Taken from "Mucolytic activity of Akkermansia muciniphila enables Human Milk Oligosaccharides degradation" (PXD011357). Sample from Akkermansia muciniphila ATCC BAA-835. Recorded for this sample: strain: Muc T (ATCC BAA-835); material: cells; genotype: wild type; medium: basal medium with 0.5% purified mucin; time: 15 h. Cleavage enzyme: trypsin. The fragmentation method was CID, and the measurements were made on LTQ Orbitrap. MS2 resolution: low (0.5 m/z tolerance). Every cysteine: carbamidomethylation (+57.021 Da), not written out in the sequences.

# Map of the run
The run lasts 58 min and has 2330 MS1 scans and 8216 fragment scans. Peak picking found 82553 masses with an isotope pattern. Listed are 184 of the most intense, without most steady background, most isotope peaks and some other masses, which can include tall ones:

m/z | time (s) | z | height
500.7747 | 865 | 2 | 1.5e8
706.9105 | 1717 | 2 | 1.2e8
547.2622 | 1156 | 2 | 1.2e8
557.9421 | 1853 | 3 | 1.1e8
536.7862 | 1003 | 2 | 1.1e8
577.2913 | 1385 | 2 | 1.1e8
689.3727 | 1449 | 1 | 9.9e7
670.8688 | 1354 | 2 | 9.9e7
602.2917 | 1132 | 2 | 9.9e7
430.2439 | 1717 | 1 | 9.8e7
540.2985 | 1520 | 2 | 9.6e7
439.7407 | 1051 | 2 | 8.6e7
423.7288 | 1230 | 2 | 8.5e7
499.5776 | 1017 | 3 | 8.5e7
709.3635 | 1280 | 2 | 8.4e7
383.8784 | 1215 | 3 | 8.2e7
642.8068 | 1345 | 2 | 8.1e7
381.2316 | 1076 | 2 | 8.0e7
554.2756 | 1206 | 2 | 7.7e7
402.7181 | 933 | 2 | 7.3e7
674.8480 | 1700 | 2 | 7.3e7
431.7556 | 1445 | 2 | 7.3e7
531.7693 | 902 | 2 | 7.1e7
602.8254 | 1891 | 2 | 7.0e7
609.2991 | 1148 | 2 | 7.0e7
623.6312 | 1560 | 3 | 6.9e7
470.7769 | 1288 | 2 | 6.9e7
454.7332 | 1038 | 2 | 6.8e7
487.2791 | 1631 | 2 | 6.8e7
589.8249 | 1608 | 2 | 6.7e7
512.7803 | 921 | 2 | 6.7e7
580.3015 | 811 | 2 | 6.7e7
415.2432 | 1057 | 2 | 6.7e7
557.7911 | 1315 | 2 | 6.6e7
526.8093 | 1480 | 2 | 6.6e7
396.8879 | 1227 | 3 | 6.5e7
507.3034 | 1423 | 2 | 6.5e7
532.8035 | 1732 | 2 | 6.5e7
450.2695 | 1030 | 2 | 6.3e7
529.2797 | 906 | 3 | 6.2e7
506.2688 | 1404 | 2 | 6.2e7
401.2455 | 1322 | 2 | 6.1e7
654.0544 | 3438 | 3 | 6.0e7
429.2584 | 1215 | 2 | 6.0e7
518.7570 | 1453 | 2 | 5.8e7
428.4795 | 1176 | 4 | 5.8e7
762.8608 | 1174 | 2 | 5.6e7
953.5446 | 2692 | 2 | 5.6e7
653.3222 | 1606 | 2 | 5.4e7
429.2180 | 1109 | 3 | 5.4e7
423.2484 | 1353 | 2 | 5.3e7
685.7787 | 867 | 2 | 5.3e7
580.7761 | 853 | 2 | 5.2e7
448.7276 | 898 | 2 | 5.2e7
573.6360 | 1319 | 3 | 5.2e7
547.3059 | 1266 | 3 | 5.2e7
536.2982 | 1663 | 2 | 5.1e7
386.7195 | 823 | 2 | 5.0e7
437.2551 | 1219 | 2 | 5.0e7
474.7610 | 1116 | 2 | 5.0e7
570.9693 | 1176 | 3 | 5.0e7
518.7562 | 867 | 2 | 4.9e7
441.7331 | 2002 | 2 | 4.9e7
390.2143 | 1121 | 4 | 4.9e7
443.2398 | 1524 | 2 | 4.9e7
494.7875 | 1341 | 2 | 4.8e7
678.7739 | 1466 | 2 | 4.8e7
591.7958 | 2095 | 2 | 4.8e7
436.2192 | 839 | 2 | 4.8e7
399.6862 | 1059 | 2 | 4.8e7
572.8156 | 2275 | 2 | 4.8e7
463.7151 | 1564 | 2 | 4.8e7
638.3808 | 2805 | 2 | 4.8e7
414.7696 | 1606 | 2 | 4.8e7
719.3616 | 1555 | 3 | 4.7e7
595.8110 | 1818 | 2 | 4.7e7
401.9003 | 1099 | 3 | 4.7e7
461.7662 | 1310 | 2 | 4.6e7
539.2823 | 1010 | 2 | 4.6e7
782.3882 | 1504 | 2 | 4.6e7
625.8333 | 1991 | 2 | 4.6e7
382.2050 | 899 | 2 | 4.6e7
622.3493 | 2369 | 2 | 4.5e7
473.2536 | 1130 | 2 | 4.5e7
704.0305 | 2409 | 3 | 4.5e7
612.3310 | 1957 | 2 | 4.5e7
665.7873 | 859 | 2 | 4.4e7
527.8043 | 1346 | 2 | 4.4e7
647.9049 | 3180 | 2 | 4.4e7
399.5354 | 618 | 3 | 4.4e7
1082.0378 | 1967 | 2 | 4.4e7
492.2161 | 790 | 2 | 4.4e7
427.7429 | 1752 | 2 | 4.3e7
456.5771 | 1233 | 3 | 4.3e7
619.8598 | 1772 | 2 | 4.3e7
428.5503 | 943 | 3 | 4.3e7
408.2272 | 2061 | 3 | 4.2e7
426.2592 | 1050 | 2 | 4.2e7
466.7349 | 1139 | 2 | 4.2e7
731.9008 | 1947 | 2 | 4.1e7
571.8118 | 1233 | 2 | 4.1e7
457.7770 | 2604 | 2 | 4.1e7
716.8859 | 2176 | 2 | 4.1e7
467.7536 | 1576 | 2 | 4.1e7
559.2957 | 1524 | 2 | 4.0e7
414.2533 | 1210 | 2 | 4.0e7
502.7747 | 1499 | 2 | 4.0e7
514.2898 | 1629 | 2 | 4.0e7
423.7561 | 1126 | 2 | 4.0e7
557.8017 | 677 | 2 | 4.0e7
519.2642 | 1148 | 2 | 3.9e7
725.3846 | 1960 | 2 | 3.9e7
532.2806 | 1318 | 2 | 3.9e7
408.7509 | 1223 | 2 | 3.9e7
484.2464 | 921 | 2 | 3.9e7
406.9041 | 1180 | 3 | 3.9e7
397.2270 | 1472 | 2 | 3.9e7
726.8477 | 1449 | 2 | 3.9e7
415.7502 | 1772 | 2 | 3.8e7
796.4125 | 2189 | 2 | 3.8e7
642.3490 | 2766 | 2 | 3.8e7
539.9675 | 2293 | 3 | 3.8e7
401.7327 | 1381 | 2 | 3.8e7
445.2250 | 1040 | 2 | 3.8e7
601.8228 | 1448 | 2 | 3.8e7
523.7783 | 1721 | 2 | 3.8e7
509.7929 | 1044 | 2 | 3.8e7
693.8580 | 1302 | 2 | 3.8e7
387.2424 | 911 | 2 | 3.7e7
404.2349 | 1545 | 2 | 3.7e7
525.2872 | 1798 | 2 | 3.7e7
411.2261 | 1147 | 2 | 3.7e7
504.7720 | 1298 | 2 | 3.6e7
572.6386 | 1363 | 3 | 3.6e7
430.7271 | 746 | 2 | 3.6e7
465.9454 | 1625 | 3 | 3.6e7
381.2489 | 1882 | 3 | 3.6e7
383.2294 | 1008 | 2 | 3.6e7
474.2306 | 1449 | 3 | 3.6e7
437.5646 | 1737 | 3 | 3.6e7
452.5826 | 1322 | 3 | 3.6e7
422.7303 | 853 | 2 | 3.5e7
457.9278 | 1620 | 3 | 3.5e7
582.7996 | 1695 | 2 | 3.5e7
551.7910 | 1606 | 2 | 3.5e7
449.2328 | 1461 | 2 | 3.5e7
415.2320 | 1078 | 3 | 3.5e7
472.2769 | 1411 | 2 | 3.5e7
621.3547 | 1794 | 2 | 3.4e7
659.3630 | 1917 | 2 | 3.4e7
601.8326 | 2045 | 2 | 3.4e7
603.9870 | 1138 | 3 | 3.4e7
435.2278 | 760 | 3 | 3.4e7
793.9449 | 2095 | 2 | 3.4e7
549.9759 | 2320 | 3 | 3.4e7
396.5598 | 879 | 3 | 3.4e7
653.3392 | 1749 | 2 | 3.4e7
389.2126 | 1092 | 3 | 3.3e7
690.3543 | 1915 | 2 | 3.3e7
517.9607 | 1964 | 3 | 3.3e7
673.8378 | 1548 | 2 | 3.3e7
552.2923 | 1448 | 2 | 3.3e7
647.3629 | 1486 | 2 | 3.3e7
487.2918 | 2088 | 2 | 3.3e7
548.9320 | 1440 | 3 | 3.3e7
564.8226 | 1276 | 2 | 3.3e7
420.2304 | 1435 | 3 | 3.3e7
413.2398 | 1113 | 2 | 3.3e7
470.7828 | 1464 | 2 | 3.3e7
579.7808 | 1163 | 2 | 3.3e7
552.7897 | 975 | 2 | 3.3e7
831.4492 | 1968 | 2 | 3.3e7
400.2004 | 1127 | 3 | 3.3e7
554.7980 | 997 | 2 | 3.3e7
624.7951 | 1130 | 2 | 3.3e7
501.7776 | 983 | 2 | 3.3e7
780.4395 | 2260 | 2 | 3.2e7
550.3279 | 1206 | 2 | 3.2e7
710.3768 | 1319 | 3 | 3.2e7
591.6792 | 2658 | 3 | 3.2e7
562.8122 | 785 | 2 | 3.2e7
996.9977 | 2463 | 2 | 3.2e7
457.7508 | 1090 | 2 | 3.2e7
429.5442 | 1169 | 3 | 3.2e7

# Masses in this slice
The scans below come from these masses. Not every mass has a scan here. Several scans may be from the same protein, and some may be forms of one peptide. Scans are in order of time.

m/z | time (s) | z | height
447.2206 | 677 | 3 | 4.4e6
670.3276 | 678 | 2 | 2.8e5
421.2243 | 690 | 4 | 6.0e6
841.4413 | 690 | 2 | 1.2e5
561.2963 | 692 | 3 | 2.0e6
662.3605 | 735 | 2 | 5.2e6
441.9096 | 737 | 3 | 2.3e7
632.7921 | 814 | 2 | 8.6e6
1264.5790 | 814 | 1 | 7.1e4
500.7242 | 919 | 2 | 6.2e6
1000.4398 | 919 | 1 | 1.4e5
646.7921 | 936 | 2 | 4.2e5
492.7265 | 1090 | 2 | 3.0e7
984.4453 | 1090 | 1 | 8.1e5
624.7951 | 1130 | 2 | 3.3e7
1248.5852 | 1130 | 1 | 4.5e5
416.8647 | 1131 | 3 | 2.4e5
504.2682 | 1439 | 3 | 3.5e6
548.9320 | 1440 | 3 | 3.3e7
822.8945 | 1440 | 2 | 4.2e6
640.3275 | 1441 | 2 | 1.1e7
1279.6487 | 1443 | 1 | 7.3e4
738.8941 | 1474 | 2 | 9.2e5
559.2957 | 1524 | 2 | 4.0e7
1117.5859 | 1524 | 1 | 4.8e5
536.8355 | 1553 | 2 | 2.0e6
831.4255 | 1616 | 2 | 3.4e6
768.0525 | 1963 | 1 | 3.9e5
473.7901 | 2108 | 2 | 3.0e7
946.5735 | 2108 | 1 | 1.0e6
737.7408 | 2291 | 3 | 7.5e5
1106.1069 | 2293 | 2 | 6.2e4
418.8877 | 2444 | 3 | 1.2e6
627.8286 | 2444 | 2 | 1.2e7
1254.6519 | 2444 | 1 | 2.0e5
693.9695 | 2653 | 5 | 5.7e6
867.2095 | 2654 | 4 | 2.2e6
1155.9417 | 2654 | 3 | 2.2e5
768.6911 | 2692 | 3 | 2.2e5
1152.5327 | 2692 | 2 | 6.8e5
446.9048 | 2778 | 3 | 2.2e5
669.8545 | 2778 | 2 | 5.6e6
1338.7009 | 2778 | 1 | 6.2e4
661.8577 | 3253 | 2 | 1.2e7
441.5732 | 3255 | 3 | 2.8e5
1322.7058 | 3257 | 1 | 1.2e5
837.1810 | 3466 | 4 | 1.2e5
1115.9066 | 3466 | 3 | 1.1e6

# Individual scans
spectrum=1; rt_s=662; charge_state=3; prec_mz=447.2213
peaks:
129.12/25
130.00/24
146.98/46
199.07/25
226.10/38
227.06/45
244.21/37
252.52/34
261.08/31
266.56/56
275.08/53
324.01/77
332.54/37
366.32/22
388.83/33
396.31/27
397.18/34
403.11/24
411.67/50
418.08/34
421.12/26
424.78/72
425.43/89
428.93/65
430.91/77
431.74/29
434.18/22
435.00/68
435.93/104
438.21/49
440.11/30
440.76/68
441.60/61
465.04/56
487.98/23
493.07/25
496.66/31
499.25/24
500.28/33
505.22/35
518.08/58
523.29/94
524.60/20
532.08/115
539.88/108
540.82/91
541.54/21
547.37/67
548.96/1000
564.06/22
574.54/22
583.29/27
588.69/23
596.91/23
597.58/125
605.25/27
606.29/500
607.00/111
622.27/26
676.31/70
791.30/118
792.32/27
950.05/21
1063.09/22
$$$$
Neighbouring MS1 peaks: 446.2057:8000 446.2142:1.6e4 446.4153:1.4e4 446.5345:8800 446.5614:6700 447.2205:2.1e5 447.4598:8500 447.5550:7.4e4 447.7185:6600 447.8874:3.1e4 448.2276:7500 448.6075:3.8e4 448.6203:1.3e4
Explained peaks:
y1 146.98
y4 418.08
y5 547.37
y6 676.31
y7 791.30
y7²⁺ 396.31
y9²⁺ 500.28
y10²⁺ 548.96
y11²⁺ 606.29
b2 244.21
b7²⁺ 397.18
b9²⁺ 505.22
y10-H2O²⁺ 539.88
b2-H2O 226.10
b2-NH3 227.06
b11²⁺ or y11-H2O²⁺ 597.58
y7 M+1 792.32
Sequences that fit: {"KDPAHDEESALK": "99%"}
Source protein: DNA-directed RNA polymerase subunit beta (rpoB, B2UQY2)

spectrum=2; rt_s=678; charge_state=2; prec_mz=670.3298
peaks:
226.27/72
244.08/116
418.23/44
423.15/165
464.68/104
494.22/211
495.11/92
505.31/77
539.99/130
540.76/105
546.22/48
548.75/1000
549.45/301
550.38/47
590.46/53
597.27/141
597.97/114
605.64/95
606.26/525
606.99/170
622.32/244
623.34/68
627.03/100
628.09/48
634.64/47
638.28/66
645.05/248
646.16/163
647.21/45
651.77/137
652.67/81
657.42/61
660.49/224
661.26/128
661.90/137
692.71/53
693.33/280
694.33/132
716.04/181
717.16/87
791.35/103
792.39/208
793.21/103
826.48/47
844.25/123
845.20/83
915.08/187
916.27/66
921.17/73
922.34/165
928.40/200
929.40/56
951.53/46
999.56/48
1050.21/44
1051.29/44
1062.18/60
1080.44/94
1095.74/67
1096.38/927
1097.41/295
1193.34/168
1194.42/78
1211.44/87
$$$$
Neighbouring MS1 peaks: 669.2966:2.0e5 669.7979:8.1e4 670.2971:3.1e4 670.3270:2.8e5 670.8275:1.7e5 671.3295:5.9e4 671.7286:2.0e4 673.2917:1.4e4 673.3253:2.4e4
Same neutral mass as scan 1, at another charge and at about the same time. Shared peaks include that scan's b2, y4, y7, y10²⁺ and y11²⁺.
Explained peaks:
y4 418.23
y7 791.35
y8 928.40
y8²⁺ 464.68
y9 999.56
y10 1096.38
y10²⁺ 548.75
y11 1211.44
y11²⁺ 606.26
b2 244.08
b8 922.34
b10 1080.44
b2-H2O 226.27
b11²⁺ or y11-H2O²⁺ 597.27
y8 M+1 929.40
y10 M+1 1097.41
Sequences that fit: {"KDPAHDEESALK": "99%"}
Source protein: DNA-directed RNA polymerase subunit beta (rpoB, B2UQY2)

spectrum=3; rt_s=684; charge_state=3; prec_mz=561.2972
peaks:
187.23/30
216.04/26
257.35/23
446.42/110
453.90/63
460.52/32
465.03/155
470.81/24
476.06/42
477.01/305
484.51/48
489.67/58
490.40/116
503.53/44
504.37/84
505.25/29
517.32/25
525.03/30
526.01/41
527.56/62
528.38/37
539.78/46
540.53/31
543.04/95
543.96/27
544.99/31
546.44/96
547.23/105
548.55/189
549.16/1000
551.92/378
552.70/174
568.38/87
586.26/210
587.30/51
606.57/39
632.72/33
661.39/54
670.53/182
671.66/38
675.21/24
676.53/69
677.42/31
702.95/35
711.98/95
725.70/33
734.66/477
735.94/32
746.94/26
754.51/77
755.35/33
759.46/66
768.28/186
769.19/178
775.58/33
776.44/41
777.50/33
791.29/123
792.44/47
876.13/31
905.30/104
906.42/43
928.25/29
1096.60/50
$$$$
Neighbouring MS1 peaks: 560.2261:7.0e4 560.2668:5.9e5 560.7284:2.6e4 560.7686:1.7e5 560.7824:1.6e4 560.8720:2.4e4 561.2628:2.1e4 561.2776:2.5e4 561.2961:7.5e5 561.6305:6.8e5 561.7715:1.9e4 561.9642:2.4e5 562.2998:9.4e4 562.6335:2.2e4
Against scan 2, the neutral mass is about 342.22 Da heavier. Recurring here: scan 2's y7, y8²⁺, y10 and y10²⁺. Moved by the same mass: that scan's b2 to 586.26 (b5 here).
Explained peaks:
y5 547.23
y7 791.29
y8²⁺ 465.03
y10 1096.60
y10²⁺ 549.16
y12²⁺ 670.53
y13²⁺ 734.66
b5 586.26
b7 754.51
b8²⁺ 446.42
b11²⁺ 632.72
b13²⁺ 711.98
b14²⁺ 768.28
b10²⁺ or b5-H2O 568.38
b5 M+1 587.30
b7 M+1 755.35
y7 M+1 792.44
Sequences that fit: {"TLKKDPAHDEESALK": "99%"}
Source protein: DNA-directed RNA polymerase subunit beta (rpoB, B2UQY2)

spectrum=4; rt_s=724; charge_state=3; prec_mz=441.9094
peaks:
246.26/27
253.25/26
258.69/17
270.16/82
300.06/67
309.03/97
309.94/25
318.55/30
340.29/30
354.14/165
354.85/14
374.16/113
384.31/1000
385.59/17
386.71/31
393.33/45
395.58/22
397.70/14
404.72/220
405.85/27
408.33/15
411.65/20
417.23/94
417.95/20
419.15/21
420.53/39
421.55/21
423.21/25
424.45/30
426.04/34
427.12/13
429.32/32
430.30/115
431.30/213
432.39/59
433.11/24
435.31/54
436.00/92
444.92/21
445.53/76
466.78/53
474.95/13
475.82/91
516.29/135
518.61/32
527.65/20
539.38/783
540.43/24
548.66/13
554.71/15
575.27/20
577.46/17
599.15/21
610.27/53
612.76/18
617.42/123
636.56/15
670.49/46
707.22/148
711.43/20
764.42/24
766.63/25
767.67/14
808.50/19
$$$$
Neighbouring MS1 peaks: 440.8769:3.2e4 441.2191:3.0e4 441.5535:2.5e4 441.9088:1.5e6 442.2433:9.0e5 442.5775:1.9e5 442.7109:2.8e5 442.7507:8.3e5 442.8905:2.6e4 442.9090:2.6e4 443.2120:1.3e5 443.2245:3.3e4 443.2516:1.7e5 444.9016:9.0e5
Explained peaks:
y2 246.26
y3 374.16
y5 516.29
y6 617.42
y6²⁺ 309.03
y8²⁺ 393.33
b2 270.16
b5 539.38
b7 707.22
b7²⁺ 354.14
b8²⁺ 404.72
b10²⁺ 475.82
b12²⁺ 575.27
y8-H2O²⁺ 384.31
b9-H2O²⁺ 431.30
precursor-H2O³⁺ 436.00
b5 M+1 540.43
Sequences that fit: {"LRPGDPATAAQAR": "99%"}
Source protein: DNA-directed RNA polymerase subunit beta (rpoB, B2UQY2)

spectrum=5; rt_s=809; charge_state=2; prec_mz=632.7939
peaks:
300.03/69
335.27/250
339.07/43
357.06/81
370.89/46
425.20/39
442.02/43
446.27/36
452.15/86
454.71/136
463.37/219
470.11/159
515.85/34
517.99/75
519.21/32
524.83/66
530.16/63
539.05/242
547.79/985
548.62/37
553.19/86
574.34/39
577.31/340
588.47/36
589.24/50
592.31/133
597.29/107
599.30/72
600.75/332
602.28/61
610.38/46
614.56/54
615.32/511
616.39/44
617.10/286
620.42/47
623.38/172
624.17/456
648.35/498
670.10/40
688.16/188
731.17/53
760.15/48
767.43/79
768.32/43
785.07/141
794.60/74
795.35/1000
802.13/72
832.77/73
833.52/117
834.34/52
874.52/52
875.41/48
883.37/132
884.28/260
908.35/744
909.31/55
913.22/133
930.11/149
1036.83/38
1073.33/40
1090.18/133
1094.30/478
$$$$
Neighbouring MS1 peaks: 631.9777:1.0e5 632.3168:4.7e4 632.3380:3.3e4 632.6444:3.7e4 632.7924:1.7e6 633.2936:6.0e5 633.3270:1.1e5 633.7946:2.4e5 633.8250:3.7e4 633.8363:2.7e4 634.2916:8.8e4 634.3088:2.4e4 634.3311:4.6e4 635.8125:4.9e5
Explained peaks:
y2 335.27
y4 577.31
y5 648.35
y6 795.35
y7 908.35
y7²⁺ 454.71
y9 1094.30
y9²⁺ 547.79
y10²⁺ 597.29
b4 357.06
b5 470.11
b6 617.10
b7 688.16
b8 802.13
b9 930.11
b10 1090.18
b4-H2O 339.07
b5-H2O 452.15
b6-H2O 599.30
b7-H2O 670.10
b9-NH3 913.22
b10-NH3 1073.33
a6 589.24
precursor-H2O²⁺ 624.17
y7 M+1 909.31
Sequences that fit: {"AVGELM(+15.99)ANQCR": "99%"}
Source protein: DNA-directed RNA polymerase subunit beta (rpoB, B2UQY2)

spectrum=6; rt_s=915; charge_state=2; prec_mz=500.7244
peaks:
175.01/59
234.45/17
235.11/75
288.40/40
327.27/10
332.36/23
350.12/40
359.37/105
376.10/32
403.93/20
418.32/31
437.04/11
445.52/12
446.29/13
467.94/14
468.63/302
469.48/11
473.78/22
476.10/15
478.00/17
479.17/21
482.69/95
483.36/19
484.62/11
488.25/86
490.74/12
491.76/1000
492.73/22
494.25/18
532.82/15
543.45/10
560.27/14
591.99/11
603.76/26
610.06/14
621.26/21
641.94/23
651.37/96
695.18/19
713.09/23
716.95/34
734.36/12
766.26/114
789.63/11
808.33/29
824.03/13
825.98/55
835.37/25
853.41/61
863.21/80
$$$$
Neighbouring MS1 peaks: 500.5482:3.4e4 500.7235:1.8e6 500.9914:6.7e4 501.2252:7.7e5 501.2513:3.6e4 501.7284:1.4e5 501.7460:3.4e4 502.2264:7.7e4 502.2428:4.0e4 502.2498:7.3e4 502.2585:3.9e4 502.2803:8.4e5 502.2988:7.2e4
Explained peaks:
y1 175.01
y2 288.40
y3 359.37
y4 488.25
y5 651.37
y6 766.26
y7 853.41
b2 235.11
b3 350.12
b6 713.09
y7-H2O 835.37
b7-H2O 808.33
precursor-H2O²⁺ 491.76
Sequences that fit: {"M(+15.99)SDYEAIR": "99%"}
Source protein: DNA-directed RNA polymerase subunit beta (rpoB, B2UQY2)

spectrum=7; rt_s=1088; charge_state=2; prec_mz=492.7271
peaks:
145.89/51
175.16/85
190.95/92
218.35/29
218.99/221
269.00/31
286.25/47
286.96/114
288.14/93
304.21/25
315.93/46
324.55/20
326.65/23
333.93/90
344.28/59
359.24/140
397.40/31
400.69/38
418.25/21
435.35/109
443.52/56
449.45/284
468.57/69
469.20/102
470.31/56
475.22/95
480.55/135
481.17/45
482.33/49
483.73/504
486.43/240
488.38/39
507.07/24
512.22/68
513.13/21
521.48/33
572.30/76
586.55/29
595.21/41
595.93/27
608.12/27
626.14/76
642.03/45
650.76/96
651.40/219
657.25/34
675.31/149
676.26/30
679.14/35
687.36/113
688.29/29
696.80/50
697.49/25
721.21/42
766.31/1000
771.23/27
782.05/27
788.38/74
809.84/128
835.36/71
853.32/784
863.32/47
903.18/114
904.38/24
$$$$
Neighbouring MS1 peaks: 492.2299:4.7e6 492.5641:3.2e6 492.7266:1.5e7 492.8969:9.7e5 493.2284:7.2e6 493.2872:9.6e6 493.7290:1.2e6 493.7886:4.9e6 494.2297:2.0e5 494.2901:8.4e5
Compared with scan 6, the neutral mass is about 15.99 Da lighter. Recurring here: scan 6's y1, y2, y3, y5, y6 and y7. Shifted by that mass: scan 6's b2 to 218.99, b3 to 333.93.
Explained peaks:
y1 175.16
y2 288.14
y3 359.24
y5 651.40
y6 766.31
y7 853.32
b2 218.99
b3 333.93
b5 626.14
y7-H2O 835.36
b5-H2O 608.12
b6-H2O 679.14
a2 190.95
precursor-H2O²⁺ 483.73
Sequences that fit: {"MSDYEAIR": "99%"}
Source protein: DNA-directed RNA polymerase subunit beta (rpoB, B2UQY2)

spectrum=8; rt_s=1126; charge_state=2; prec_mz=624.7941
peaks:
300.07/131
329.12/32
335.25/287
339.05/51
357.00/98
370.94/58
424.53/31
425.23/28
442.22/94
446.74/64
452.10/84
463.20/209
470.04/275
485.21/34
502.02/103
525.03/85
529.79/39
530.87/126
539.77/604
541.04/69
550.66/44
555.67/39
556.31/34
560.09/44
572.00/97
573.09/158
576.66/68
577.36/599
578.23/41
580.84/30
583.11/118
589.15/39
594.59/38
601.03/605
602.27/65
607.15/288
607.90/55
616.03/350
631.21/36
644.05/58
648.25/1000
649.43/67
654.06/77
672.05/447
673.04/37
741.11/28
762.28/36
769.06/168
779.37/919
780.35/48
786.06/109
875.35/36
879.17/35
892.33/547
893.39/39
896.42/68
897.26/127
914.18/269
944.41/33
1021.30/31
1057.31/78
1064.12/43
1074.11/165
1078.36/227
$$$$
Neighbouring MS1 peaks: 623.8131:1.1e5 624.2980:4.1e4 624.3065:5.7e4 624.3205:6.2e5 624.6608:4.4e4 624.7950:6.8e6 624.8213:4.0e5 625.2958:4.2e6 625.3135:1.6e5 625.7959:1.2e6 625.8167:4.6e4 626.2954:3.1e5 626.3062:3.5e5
Against scan 5, this peptide measures about 16.00 Da lighter. Recurring here: that scan's b4, b5, y2, y4 and y5. Moved by the same mass: scan 5's b6 to 601.03, b7 to 672.05, b8 to 786.06, b9 to 914.18, b10 to 1074.11.
Explained peaks:
y2 335.25
y3 463.20
y4 577.36
y5 648.25
y6 779.37
y7 892.33
y7²⁺ 446.74
y8 1021.30
y9 1078.36
y9²⁺ 539.77
y10²⁺ 589.15
b4 357.00
b5 470.04
b6 601.03
b7 672.05
b8 786.06
b9 914.18
b10 1074.11
y4-NH3 560.09
y5-NH3 631.21
b4-H2O 339.05
b5-H2O 452.10
b6-H2O 583.11
b7-H2O 654.06
b9-H2O 896.42
b9-NH3 897.26
b10-NH3 1057.31
a4 329.12
a5 442.22
precursor-H2O²⁺ 616.03
y4 M+1 578.23
y5 M+1 649.43
b7 M+1 673.04
y6 M+1 780.35
y7 M+1 893.39
Sequences that fit: {"AVGELMANQCR": "99%"}
Source protein: DNA-directed RNA polymerase subunit beta (rpoB, B2UQY2)

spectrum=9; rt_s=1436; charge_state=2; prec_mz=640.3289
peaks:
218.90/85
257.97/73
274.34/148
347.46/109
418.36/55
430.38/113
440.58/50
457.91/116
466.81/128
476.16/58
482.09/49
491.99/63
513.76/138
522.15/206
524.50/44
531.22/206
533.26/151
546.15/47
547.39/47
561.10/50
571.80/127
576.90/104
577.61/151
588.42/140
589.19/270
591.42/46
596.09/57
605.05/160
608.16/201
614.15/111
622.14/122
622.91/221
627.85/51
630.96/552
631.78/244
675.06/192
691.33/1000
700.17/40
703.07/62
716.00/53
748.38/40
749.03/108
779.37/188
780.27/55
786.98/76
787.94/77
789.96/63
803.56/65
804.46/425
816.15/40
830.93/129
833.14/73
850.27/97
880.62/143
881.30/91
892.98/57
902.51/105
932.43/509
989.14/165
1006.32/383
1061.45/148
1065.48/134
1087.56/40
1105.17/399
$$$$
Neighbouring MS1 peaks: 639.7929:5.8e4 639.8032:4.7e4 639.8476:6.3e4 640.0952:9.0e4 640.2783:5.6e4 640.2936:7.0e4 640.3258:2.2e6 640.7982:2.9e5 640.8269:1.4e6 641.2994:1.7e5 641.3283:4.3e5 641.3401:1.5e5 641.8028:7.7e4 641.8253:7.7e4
Explained peaks:
y2 274.34
y4 430.38
y6 691.33
y7 804.46
y8 932.43
y8²⁺ 466.81
y9 1061.45
y9²⁺ 531.22
y10²⁺ 605.05
b2 218.90
b4 476.16
b5 589.19
b7 850.27
b9 1006.32
b7-NH3 833.14
b10-H2O 1087.56
precursor-H2O²⁺ 630.96
Sequences that fit: {"AFEQLNM(+15.99)GVVR": "99%"}
Source protein: DNA-directed RNA polymerase subunit beta (rpoB, B2UQY2)

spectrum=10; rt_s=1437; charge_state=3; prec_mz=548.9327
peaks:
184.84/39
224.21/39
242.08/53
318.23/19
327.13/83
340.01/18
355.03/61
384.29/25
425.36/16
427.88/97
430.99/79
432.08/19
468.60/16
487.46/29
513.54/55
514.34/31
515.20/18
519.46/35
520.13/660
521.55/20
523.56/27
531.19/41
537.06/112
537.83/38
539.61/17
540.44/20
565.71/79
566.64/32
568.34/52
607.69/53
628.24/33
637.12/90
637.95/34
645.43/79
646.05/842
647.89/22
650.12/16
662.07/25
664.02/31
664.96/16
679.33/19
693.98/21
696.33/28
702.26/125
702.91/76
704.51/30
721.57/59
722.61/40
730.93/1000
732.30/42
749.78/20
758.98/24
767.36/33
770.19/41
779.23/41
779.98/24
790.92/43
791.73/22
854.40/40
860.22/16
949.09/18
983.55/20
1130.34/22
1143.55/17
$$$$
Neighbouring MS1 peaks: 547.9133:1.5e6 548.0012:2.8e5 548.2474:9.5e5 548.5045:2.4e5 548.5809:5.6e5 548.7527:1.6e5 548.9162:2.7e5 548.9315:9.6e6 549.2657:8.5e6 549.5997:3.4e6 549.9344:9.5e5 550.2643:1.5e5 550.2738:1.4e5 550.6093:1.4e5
Explained peaks:
y5 568.34
y6 696.33
y7 767.36
y7²⁺ 384.29
y8 854.40
y8²⁺ 427.88
y10 1130.34
y10²⁺ 565.71
y11²⁺ 646.05
y12²⁺ 702.26
y13²⁺ 730.93
y14²⁺ 779.23
y14³⁺ 520.13
b3 242.08
b4 355.03
b6 662.07
b11²⁺ 607.69
b14²⁺ 749.78
a4 327.13
y11-H2O²⁺ or y11-NH3²⁺ 637.12
Sequences that fit: {"SPGICFESAQHLNGK": "99%"}
Source protein: DNA-directed RNA polymerase subunit beta (rpoB, B2UQY2)

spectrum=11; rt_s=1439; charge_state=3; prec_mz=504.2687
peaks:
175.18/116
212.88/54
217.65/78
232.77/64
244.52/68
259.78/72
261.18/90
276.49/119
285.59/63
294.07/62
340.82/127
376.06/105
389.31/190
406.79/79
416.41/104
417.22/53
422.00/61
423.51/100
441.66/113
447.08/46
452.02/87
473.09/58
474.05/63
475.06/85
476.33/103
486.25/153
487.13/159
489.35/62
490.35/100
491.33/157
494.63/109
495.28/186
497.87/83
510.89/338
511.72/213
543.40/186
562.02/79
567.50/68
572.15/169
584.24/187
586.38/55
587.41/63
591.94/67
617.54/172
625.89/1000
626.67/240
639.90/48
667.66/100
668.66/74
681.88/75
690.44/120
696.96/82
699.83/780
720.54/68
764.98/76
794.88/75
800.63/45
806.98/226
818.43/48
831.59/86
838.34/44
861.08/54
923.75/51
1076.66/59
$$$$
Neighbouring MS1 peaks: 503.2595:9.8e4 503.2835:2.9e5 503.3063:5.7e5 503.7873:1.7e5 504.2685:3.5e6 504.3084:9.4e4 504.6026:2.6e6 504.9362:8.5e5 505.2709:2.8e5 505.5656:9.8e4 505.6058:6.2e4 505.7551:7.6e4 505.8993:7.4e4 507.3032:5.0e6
Explained peaks:
y1 175.18
y3 389.31
y7 923.75
y8²⁺ 510.89
y10²⁺ 625.89
y11²⁺ 699.83
b2 261.18
b3 376.06
b4 491.33
b9²⁺ 562.02
y4-H2O 486.25
y11-H2O²⁺ 690.44
b8-H2O²⁺ 495.28
Sequences that fit: {"LFDDPKKYDLTR": "99%"}
Source protein: DNA-directed RNA polymerase subunit beta (rpoB, B2UQY2)

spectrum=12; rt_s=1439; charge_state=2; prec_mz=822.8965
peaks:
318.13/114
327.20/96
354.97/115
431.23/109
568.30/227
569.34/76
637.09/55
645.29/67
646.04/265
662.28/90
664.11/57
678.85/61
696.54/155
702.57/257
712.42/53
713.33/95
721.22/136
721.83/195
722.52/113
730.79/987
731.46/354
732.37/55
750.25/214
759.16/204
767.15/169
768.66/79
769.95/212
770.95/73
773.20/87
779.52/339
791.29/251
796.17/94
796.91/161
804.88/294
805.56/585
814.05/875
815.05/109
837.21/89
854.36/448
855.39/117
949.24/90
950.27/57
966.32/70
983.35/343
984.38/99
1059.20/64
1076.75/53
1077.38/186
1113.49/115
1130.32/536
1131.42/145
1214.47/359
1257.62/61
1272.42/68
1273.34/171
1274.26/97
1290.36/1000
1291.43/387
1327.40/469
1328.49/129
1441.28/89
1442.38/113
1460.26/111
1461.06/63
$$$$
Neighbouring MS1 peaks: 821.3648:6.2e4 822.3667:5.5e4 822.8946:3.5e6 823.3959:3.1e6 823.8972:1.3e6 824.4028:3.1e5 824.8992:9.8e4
Same neutral mass as scan 10, at another charge and at about the same time. Recurring here: that scan's y5, y7, y8, y10, y11²⁺, y12²⁺, y13²⁺ and y14²⁺.
Explained peaks:
y3 318.13
y4 431.23
y5 568.30
y7 767.15
y8 854.36
y9 983.35
y10 1130.32
y11 1290.36
y11²⁺ 646.04
y12²⁺ 702.57
y13²⁺ 730.79
y14²⁺ 779.52
b4 354.97
b6 662.28
b7 791.29
b9 949.24
b10 1077.38
b11 1214.47
b12 1327.40
b12²⁺ 664.11
y9-NH3 966.32
y10-NH3 1113.49
y11-H2O 1272.42
b7-H2O 773.20
b10-H2O 1059.20
a4 327.20
y7-NH3 or b14²⁺ 750.25
precursor-H2O²⁺ 814.05
y5 M+1 569.34
y8 M+1 855.39
b9 M+1 950.27
y9 M+1 984.38
y10 M+1 1131.42
y11 M+1 1291.43
b12 M+1 1328.49
Sequences that fit: {"SPGICFESAQHLNGK": "99%"}
Source protein: DNA-directed RNA polymerase subunit beta (rpoB, B2UQY2)

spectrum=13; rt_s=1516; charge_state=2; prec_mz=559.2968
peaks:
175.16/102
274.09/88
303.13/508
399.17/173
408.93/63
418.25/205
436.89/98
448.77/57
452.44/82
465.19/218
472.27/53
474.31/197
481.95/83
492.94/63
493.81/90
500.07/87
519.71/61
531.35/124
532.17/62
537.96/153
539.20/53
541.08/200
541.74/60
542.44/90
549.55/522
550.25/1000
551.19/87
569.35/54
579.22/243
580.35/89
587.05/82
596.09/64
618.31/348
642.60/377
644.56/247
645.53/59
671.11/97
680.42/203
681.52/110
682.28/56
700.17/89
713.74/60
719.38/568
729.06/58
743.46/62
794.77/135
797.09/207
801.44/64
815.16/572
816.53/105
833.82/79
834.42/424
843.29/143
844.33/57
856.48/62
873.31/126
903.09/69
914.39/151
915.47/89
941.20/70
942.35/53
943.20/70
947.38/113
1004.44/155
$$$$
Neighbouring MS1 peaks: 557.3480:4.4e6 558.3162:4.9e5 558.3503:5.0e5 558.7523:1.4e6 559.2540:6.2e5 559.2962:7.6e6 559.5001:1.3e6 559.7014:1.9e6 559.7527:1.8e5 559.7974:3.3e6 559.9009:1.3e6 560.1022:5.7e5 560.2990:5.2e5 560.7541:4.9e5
Explained peaks:
y1 175.16
y2 303.13
y3 418.25
y4 531.35
y5 618.31
y6 719.38
y7 834.42
y8 947.38
y8²⁺ 474.31
y9 1004.44
b4 399.17
b6-H2O 569.35
a5 472.27
precursor-H2O²⁺ 550.25
Sequences that fit: {"LGLDTSLDQR": "99%"}
Source protein: DNA-directed RNA polymerase subunit beta (rpoB, B2UQY2)

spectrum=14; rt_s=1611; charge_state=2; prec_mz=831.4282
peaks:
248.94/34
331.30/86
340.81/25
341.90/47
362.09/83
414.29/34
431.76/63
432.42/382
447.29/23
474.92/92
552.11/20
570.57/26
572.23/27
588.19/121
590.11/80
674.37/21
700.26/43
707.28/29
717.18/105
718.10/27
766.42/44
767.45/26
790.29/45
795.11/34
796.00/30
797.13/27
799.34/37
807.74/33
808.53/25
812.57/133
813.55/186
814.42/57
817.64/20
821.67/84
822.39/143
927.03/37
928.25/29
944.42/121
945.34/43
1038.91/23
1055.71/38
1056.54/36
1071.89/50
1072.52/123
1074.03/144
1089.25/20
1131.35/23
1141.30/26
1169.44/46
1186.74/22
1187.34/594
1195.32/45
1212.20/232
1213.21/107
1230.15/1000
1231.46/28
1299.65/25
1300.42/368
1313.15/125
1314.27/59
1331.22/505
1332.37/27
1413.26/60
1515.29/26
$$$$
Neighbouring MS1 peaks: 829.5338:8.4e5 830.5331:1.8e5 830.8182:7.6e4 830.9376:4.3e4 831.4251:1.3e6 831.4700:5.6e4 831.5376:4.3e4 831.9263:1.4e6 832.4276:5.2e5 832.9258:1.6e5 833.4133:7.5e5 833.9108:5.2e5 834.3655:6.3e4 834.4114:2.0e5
Explained peaks:
y4 432.42
y6 588.19
y7 717.18
y9 944.42
y10 1072.52
y11 1187.34
y12 1300.42
y13²⁺ 707.28
b2 248.94
b3 362.09
b4 474.92
b5 590.11
b9 1074.03
b10 1131.35
b11 1230.15
b12 1331.22
y11-H2O 1169.44
b5-H2O 572.23
b11-H2O 1212.20
precursor-H2O²⁺ 822.39
b11-H2O M+1 1213.21
b12 M+1 1332.37
Sequences that fit: {"M(+15.99)TLIDQNIEGVTPSK": "99%"}
Source protein: DNA-directed RNA polymerase subunit beta (rpoB, B2UQY2)

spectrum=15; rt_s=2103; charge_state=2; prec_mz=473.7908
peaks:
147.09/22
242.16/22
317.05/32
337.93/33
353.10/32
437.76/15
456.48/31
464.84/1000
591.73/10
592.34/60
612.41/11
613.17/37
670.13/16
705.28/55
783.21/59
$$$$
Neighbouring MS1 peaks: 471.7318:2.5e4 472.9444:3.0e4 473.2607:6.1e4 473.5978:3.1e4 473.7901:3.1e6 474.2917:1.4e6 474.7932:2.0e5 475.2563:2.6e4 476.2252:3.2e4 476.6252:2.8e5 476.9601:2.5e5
Explained peaks:
y1 147.09
y5 592.34
y6 705.28
y6²⁺ 353.10
b5-H2O 612.41
precursor-H2O²⁺ 464.84
Sequences that fit: {"QLLQFGIK": "99%"}
Source protein: DNA-directed RNA polymerase subunit beta (rpoB, B2UQY2)

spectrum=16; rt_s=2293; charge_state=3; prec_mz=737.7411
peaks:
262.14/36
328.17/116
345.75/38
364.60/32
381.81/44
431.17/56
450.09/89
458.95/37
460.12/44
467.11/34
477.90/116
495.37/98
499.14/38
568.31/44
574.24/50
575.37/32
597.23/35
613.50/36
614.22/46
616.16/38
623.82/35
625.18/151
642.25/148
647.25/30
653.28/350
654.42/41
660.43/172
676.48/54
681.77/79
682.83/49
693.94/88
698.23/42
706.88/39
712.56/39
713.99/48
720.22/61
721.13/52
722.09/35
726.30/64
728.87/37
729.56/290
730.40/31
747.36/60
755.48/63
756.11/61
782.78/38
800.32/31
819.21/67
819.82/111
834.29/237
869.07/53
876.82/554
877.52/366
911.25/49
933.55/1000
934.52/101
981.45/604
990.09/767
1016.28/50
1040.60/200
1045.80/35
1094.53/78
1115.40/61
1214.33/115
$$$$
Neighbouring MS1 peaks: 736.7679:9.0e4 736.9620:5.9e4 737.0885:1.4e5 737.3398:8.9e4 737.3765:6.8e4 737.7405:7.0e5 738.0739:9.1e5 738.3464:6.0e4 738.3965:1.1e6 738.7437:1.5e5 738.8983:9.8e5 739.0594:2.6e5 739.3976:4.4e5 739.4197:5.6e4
Explained peaks:
y6 712.56
y12²⁺ 642.25
y14²⁺ 755.48
y15²⁺ 819.82
y16²⁺ 876.82
y17²⁺ 933.55
y18²⁺ 990.09
y18³⁺ 660.43
b5 574.24
b10 1115.40
b13²⁺ 706.88
b3-H2O 328.17
y19²⁺ or b9-H2O 1040.60
Sequences that fit: {"MTLIDQNIEGVTPSKLINPK": "99%"}
Source protein: DNA-directed RNA polymerase subunit beta (rpoB, B2UQY2)

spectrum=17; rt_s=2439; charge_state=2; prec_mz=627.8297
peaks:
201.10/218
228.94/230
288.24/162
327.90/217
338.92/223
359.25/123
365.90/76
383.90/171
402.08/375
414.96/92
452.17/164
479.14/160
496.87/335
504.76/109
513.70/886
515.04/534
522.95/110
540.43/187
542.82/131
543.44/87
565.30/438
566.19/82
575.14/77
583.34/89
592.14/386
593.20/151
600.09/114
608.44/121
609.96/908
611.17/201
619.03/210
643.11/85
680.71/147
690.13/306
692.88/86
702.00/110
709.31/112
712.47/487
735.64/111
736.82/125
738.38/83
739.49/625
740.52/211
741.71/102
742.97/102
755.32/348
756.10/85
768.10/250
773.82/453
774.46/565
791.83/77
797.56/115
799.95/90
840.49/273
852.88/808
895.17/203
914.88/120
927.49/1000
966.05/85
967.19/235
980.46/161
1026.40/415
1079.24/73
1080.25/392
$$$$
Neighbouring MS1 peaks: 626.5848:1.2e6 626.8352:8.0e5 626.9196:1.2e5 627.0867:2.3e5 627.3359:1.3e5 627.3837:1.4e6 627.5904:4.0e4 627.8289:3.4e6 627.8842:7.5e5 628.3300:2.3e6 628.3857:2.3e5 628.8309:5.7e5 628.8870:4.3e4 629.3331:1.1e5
Explained peaks:
y2 288.24
y3 402.08
y4 565.30
y5 712.47
y6 840.49
y7 927.49
y8 1026.40
y8²⁺ 513.70
b2 228.94
b3 327.90
b4 414.96
b6 690.13
b8 967.19
b9 1080.25
a2 201.10
y4 M+1 566.19
Sequences that fit: {"DIVSQFYNIR": "99%"}
Source protein: DNA-directed RNA polymerase subunit beta (rpoB, B2UQY2)

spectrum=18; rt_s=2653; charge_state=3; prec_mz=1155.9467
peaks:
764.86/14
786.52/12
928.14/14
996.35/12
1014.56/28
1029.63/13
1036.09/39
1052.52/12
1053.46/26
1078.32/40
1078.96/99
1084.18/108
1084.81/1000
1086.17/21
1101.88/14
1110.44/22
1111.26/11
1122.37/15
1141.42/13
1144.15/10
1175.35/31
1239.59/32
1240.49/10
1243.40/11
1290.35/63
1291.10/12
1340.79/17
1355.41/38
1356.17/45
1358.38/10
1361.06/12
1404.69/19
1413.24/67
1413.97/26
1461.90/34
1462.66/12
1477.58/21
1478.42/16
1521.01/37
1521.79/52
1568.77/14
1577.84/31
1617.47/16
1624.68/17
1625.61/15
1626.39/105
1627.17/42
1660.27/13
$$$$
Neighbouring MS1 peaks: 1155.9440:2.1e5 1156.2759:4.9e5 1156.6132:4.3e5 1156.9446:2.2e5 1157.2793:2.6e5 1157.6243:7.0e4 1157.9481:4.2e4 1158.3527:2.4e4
Explained peaks:
y19²⁺ 1053.46
y21²⁺ 1175.35
y22²⁺ 1239.59
y23²⁺ 1290.35
y25²⁺ 1413.24
y27³⁺ 1014.56
y28²⁺ 1577.84
y29²⁺ 1626.39
y29³⁺ 1084.81
y29-H2O³⁺ or y29-NH3³⁺ 1078.96
Sequences that fit: {"TLPLSEDMTEEDLHNLVAVDTIKDKDLVLAK": "99%"}
Source protein: DNA-directed RNA polymerase subunit beta (rpoB, B2UQY2)

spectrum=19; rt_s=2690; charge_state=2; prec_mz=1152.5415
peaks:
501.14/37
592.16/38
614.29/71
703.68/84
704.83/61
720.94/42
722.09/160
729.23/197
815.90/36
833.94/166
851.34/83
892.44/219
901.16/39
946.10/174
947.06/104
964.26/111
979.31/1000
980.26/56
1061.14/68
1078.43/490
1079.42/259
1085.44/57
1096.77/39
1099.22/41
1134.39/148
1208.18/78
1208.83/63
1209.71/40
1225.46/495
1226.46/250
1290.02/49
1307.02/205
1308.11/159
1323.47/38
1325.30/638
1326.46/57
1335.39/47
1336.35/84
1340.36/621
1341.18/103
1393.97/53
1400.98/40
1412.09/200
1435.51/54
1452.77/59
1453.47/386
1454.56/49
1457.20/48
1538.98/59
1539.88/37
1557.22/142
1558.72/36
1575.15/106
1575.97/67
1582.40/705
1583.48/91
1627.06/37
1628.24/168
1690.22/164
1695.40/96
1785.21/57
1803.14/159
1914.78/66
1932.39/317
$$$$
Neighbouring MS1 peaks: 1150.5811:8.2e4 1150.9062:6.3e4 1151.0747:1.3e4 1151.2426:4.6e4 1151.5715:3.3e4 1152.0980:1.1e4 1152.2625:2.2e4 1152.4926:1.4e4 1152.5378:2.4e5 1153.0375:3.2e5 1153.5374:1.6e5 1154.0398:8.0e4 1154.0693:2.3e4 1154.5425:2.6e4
Explained peaks:
y4 501.14
y5 614.29
y6 729.23
y7 892.44
y8 979.31
y9 1078.43
y10 1225.46
y11 1340.36
y12 1453.47
y13 1582.40
y14 1695.40
b6 722.09
b7 851.34
b8 964.26
b11 1325.30
b16 1932.39
y11-NH3 1323.47
y12-H2O 1435.51
b5-NH3 592.16
b7-NH3 833.94
b8-H2O 946.10
b9-H2O 1061.14
b16-H2O 1914.78
b8-H2O M+1 947.06
y8 M+1 980.26
b11 M+1 1326.46
y11 M+1 1341.18
y12 M+1 1454.56
y13 M+1 1583.48
Sequences that fit: {"SYDENIELDFVSYDIEQPK": "90%"}
Source protein: DNA-directed RNA polymerase subunit beta (rpoB, B2UQY2)

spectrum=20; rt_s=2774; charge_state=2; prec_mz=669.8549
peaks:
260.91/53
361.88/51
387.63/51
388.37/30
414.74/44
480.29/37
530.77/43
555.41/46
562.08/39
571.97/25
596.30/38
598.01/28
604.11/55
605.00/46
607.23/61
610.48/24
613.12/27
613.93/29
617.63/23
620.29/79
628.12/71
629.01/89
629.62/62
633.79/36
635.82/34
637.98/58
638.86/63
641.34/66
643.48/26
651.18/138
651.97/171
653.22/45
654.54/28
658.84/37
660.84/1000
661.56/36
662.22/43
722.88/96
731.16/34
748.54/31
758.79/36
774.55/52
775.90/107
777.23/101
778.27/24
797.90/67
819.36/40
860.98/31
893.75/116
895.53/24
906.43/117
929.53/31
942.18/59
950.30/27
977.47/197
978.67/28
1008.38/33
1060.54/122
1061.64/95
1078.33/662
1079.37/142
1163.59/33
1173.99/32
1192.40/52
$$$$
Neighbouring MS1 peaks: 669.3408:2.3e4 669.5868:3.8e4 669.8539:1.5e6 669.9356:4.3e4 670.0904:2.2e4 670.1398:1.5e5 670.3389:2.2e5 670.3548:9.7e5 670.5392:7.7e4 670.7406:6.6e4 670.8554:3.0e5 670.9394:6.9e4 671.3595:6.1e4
Explained peaks:
y6 662.22
y7 777.23
y8 906.43
y9 977.47
y10 1078.33
b2 260.91
b3 361.88
b5 562.08
b9 1008.38
b11 1192.40
y10-H2O 1060.54
precursor-H2O²⁺ 660.84
y7 M+1 778.27
y9 M+1 978.67
y10-H2O M+1 1061.64
Sequences that fit: {"LM(+15.99)TAEDFLAALK": "99%"}
Source protein: DNA-directed RNA polymerase subunit beta (rpoB, B2UQY2)

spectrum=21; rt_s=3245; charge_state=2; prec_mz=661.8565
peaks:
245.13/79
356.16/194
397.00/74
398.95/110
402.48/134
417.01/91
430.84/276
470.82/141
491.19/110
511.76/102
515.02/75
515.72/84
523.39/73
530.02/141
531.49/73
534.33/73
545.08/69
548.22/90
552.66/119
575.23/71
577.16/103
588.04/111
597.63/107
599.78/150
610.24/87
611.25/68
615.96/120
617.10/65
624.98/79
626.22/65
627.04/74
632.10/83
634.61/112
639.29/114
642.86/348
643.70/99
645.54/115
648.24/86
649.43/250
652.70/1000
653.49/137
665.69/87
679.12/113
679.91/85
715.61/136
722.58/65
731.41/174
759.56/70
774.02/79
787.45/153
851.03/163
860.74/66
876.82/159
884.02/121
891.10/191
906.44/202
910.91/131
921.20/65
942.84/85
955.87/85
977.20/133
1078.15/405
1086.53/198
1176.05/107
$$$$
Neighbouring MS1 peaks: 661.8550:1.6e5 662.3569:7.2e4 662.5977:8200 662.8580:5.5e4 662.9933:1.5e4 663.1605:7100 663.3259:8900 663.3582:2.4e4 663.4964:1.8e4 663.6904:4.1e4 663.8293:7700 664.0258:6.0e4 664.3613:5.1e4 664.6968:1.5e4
Against scan 20, this peptide measures about 16.00 Da lighter. The peaks in common include that scan's y8, y9 and y10. Moved by the same mass: that scan's b2 to 245.13.
Explained peaks:
y5 515.02
y8 906.44
y9 977.20
y10 1078.15
b2 245.13
b4 417.01
b8 921.20
b4-H2O 398.95
precursor-H2O²⁺ 652.70
Sequences that fit: {"LMTAEDFLAALK": "90%"}
Source protein: DNA-directed RNA polymerase subunit beta (rpoB, B2UQY2)

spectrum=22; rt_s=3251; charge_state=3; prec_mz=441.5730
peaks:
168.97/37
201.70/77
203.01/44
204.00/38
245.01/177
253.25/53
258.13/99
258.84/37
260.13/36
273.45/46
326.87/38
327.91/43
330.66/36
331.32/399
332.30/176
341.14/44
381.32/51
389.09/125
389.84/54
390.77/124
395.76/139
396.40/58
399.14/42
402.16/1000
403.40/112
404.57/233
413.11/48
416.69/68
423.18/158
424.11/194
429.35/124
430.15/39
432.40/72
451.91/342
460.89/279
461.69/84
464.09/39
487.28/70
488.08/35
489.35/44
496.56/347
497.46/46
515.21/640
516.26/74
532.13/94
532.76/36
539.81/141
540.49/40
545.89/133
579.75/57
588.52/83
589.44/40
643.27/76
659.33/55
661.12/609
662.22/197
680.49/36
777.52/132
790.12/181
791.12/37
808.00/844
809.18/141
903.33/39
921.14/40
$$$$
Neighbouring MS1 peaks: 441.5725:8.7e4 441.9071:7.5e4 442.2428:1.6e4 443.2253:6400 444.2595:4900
Compared with scan 20, this peptide measures about 16.00 Da lighter. The peaks in common include that scan's y7. Moved by the same mass: scan 20's b2 to 245.01, b5 to 545.89.
Explained peaks:
y2 260.13
y4 402.16
y5 515.21
y5²⁺ 258.13
y7 777.52
y9²⁺ 489.35
y10²⁺ 539.81
b2 245.01
b5 545.89
b6 661.12
b7 808.00
b7²⁺ 404.57
b8²⁺ 460.89
b9²⁺ 496.56
b10²⁺ 532.13
b11²⁺ 588.52
b4-H2O 399.14
b7-H2O 790.12
b7-H2O²⁺ 395.76
b8-H2O 903.33
b6²⁺ or y3 331.32
y7²⁺ or a4 389.09
y5 M+1 516.26
b7-H2O M+1 791.12
b7 M+1 809.18
Sequences that fit: {"LMTAEDFLAALK": "99%"}
Source protein: DNA-directed RNA polymerase subunit beta (rpoB, B2UQY2)

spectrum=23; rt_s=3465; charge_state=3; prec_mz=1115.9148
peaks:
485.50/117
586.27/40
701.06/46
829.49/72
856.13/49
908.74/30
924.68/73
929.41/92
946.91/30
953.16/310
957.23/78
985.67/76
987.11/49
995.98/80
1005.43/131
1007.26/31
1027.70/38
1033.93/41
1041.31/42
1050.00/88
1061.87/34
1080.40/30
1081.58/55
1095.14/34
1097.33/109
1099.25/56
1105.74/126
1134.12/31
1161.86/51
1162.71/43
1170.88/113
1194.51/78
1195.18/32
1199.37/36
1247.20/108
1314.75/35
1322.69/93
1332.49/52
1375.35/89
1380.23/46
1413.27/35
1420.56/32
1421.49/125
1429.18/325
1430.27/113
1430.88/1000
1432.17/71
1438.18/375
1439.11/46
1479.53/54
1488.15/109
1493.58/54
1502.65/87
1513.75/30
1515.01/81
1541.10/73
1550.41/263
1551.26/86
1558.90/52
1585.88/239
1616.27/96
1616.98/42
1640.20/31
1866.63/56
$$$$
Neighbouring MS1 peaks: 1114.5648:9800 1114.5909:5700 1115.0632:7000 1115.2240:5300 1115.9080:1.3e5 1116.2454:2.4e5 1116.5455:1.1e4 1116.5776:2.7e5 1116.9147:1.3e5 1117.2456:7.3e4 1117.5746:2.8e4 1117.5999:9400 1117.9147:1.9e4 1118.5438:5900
Explained peaks:
y6 586.27
y7 701.06
y9 957.23
y12 1332.49
y16²⁺ 929.41
y17²⁺ 985.67
y18²⁺ 1050.00
y20²⁺ 1170.88
y25²⁺ 1438.18
y26²⁺ 1502.65
b9 1005.43
b12 1375.35
b16 1866.63
b17²⁺ 1007.26
b20²⁺ 1195.18
b24²⁺ 1430.88
b26²⁺ 1515.01
b28²⁺ 1585.88
y11-H2O 1199.37
y19-H2O²⁺ 1097.33
y20-H2O²⁺ 1161.86
y25-H2O²⁺ 1429.18
y26-H2O²⁺ 1493.58
b27²⁺ or y27-H2O²⁺ 1550.41
Sequences that fit: {"EVIEPPNLIEIQLQSYFDFLQQDTPAAAR": "90%"}
Source protein: DNA-directed RNA polymerase subunit beta (rpoB, B2UQY2)

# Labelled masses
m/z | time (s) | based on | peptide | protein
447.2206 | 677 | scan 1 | KDPAHDEESALK | rpoB
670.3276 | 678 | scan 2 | KDPAHDEESALK | rpoB
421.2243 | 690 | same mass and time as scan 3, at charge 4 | TLKKDPAHDEESALK | rpoB
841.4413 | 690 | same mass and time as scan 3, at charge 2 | TLKKDPAHDEESALK | rpoB
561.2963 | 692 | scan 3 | TLKKDPAHDEESALK | rpoB
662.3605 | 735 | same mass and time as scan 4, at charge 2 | LRPGDPATAAQAR | rpoB
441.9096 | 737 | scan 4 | LRPGDPATAAQAR | rpoB
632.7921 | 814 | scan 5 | AVGELM(+15.99)ANQCR | rpoB
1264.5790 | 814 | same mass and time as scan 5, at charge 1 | AVGELM(+15.99)ANQCR | rpoB
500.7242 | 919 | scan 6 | M(+15.99)SDYEAIR | rpoB
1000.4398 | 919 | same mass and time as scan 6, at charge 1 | M(+15.99)SDYEAIR | rpoB
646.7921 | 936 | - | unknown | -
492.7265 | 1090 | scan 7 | MSDYEAIR | rpoB
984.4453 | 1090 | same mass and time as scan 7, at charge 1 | MSDYEAIR | rpoB
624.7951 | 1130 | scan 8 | AVGELMANQCR | rpoB
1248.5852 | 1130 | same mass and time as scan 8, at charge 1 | AVGELMANQCR | rpoB
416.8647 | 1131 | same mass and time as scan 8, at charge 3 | AVGELMANQCR | rpoB
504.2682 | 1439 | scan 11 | LFDDPKKYDLTR | rpoB
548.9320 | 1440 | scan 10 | SPGICFESAQHLNGK | rpoB
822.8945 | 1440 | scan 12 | SPGICFESAQHLNGK | rpoB
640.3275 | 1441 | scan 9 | AFEQLNM(+15.99)GVVR | rpoB
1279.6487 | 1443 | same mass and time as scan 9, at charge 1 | AFEQLNM(+15.99)GVVR | rpoB
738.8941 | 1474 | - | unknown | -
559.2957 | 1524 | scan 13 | LGLDTSLDQR | rpoB
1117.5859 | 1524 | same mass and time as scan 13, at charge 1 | LGLDTSLDQR | rpoB
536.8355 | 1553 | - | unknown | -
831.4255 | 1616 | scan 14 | M(+15.99)TLIDQNIEGVTPSK | rpoB
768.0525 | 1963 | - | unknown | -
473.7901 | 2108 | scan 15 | QLLQFGIK | rpoB
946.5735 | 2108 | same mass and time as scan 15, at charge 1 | QLLQFGIK | rpoB
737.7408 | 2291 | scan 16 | MTLIDQNIEGVTPSKLINPK | rpoB
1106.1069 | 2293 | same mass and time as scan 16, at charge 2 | MTLIDQNIEGVTPSKLINPK | rpoB
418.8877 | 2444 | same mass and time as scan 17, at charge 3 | DIVSQFYNIR | rpoB
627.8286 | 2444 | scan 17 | DIVSQFYNIR | rpoB
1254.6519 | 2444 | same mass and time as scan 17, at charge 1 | DIVSQFYNIR | rpoB
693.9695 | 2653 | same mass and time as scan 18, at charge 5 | TLPLSEDMTEEDLHNLVAVDTIKDKDLVLAK | rpoB
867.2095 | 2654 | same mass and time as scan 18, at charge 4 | TLPLSEDMTEEDLHNLVAVDTIKDKDLVLAK | rpoB
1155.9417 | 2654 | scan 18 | TLPLSEDMTEEDLHNLVAVDTIKDKDLVLAK | rpoB
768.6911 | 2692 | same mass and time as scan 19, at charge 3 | SYDENIELDFVSYDIEQPK | rpoB
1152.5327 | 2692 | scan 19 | SYDENIELDFVSYDIEQPK | rpoB
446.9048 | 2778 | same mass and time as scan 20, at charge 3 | LM(+15.99)TAEDFLAALK | rpoB
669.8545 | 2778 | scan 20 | LM(+15.99)TAEDFLAALK | rpoB
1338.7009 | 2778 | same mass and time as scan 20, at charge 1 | LM(+15.99)TAEDFLAALK | rpoB
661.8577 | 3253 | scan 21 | LMTAEDFLAALK | rpoB
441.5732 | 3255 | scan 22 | LMTAEDFLAALK | rpoB
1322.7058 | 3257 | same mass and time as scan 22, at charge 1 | LMTAEDFLAALK | rpoB
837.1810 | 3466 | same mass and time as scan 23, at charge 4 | EVIEPPNLIEIQLQSYFDFLQQDTPAAAR | rpoB
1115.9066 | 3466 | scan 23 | EVIEPPNLIEIQLQSYFDFLQQDTPAAAR | rpoB

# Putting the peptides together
- Scans 1, 2, 3, 4, 5, 6, 7, 8, 9, 10, 11, 12, 13, 14, 15, 16, 17, 18, 19, 20, 21, 22 and 23: 17 peptides of DNA-directed RNA polymerase subunit beta (rpoB, B2UQY2). These scans cover residues 12-40, 57-83, 139-153, 207-266, 282-296, 302-314, 320-331, 341-362, 387-397 and 411-430 of its 1312 residues.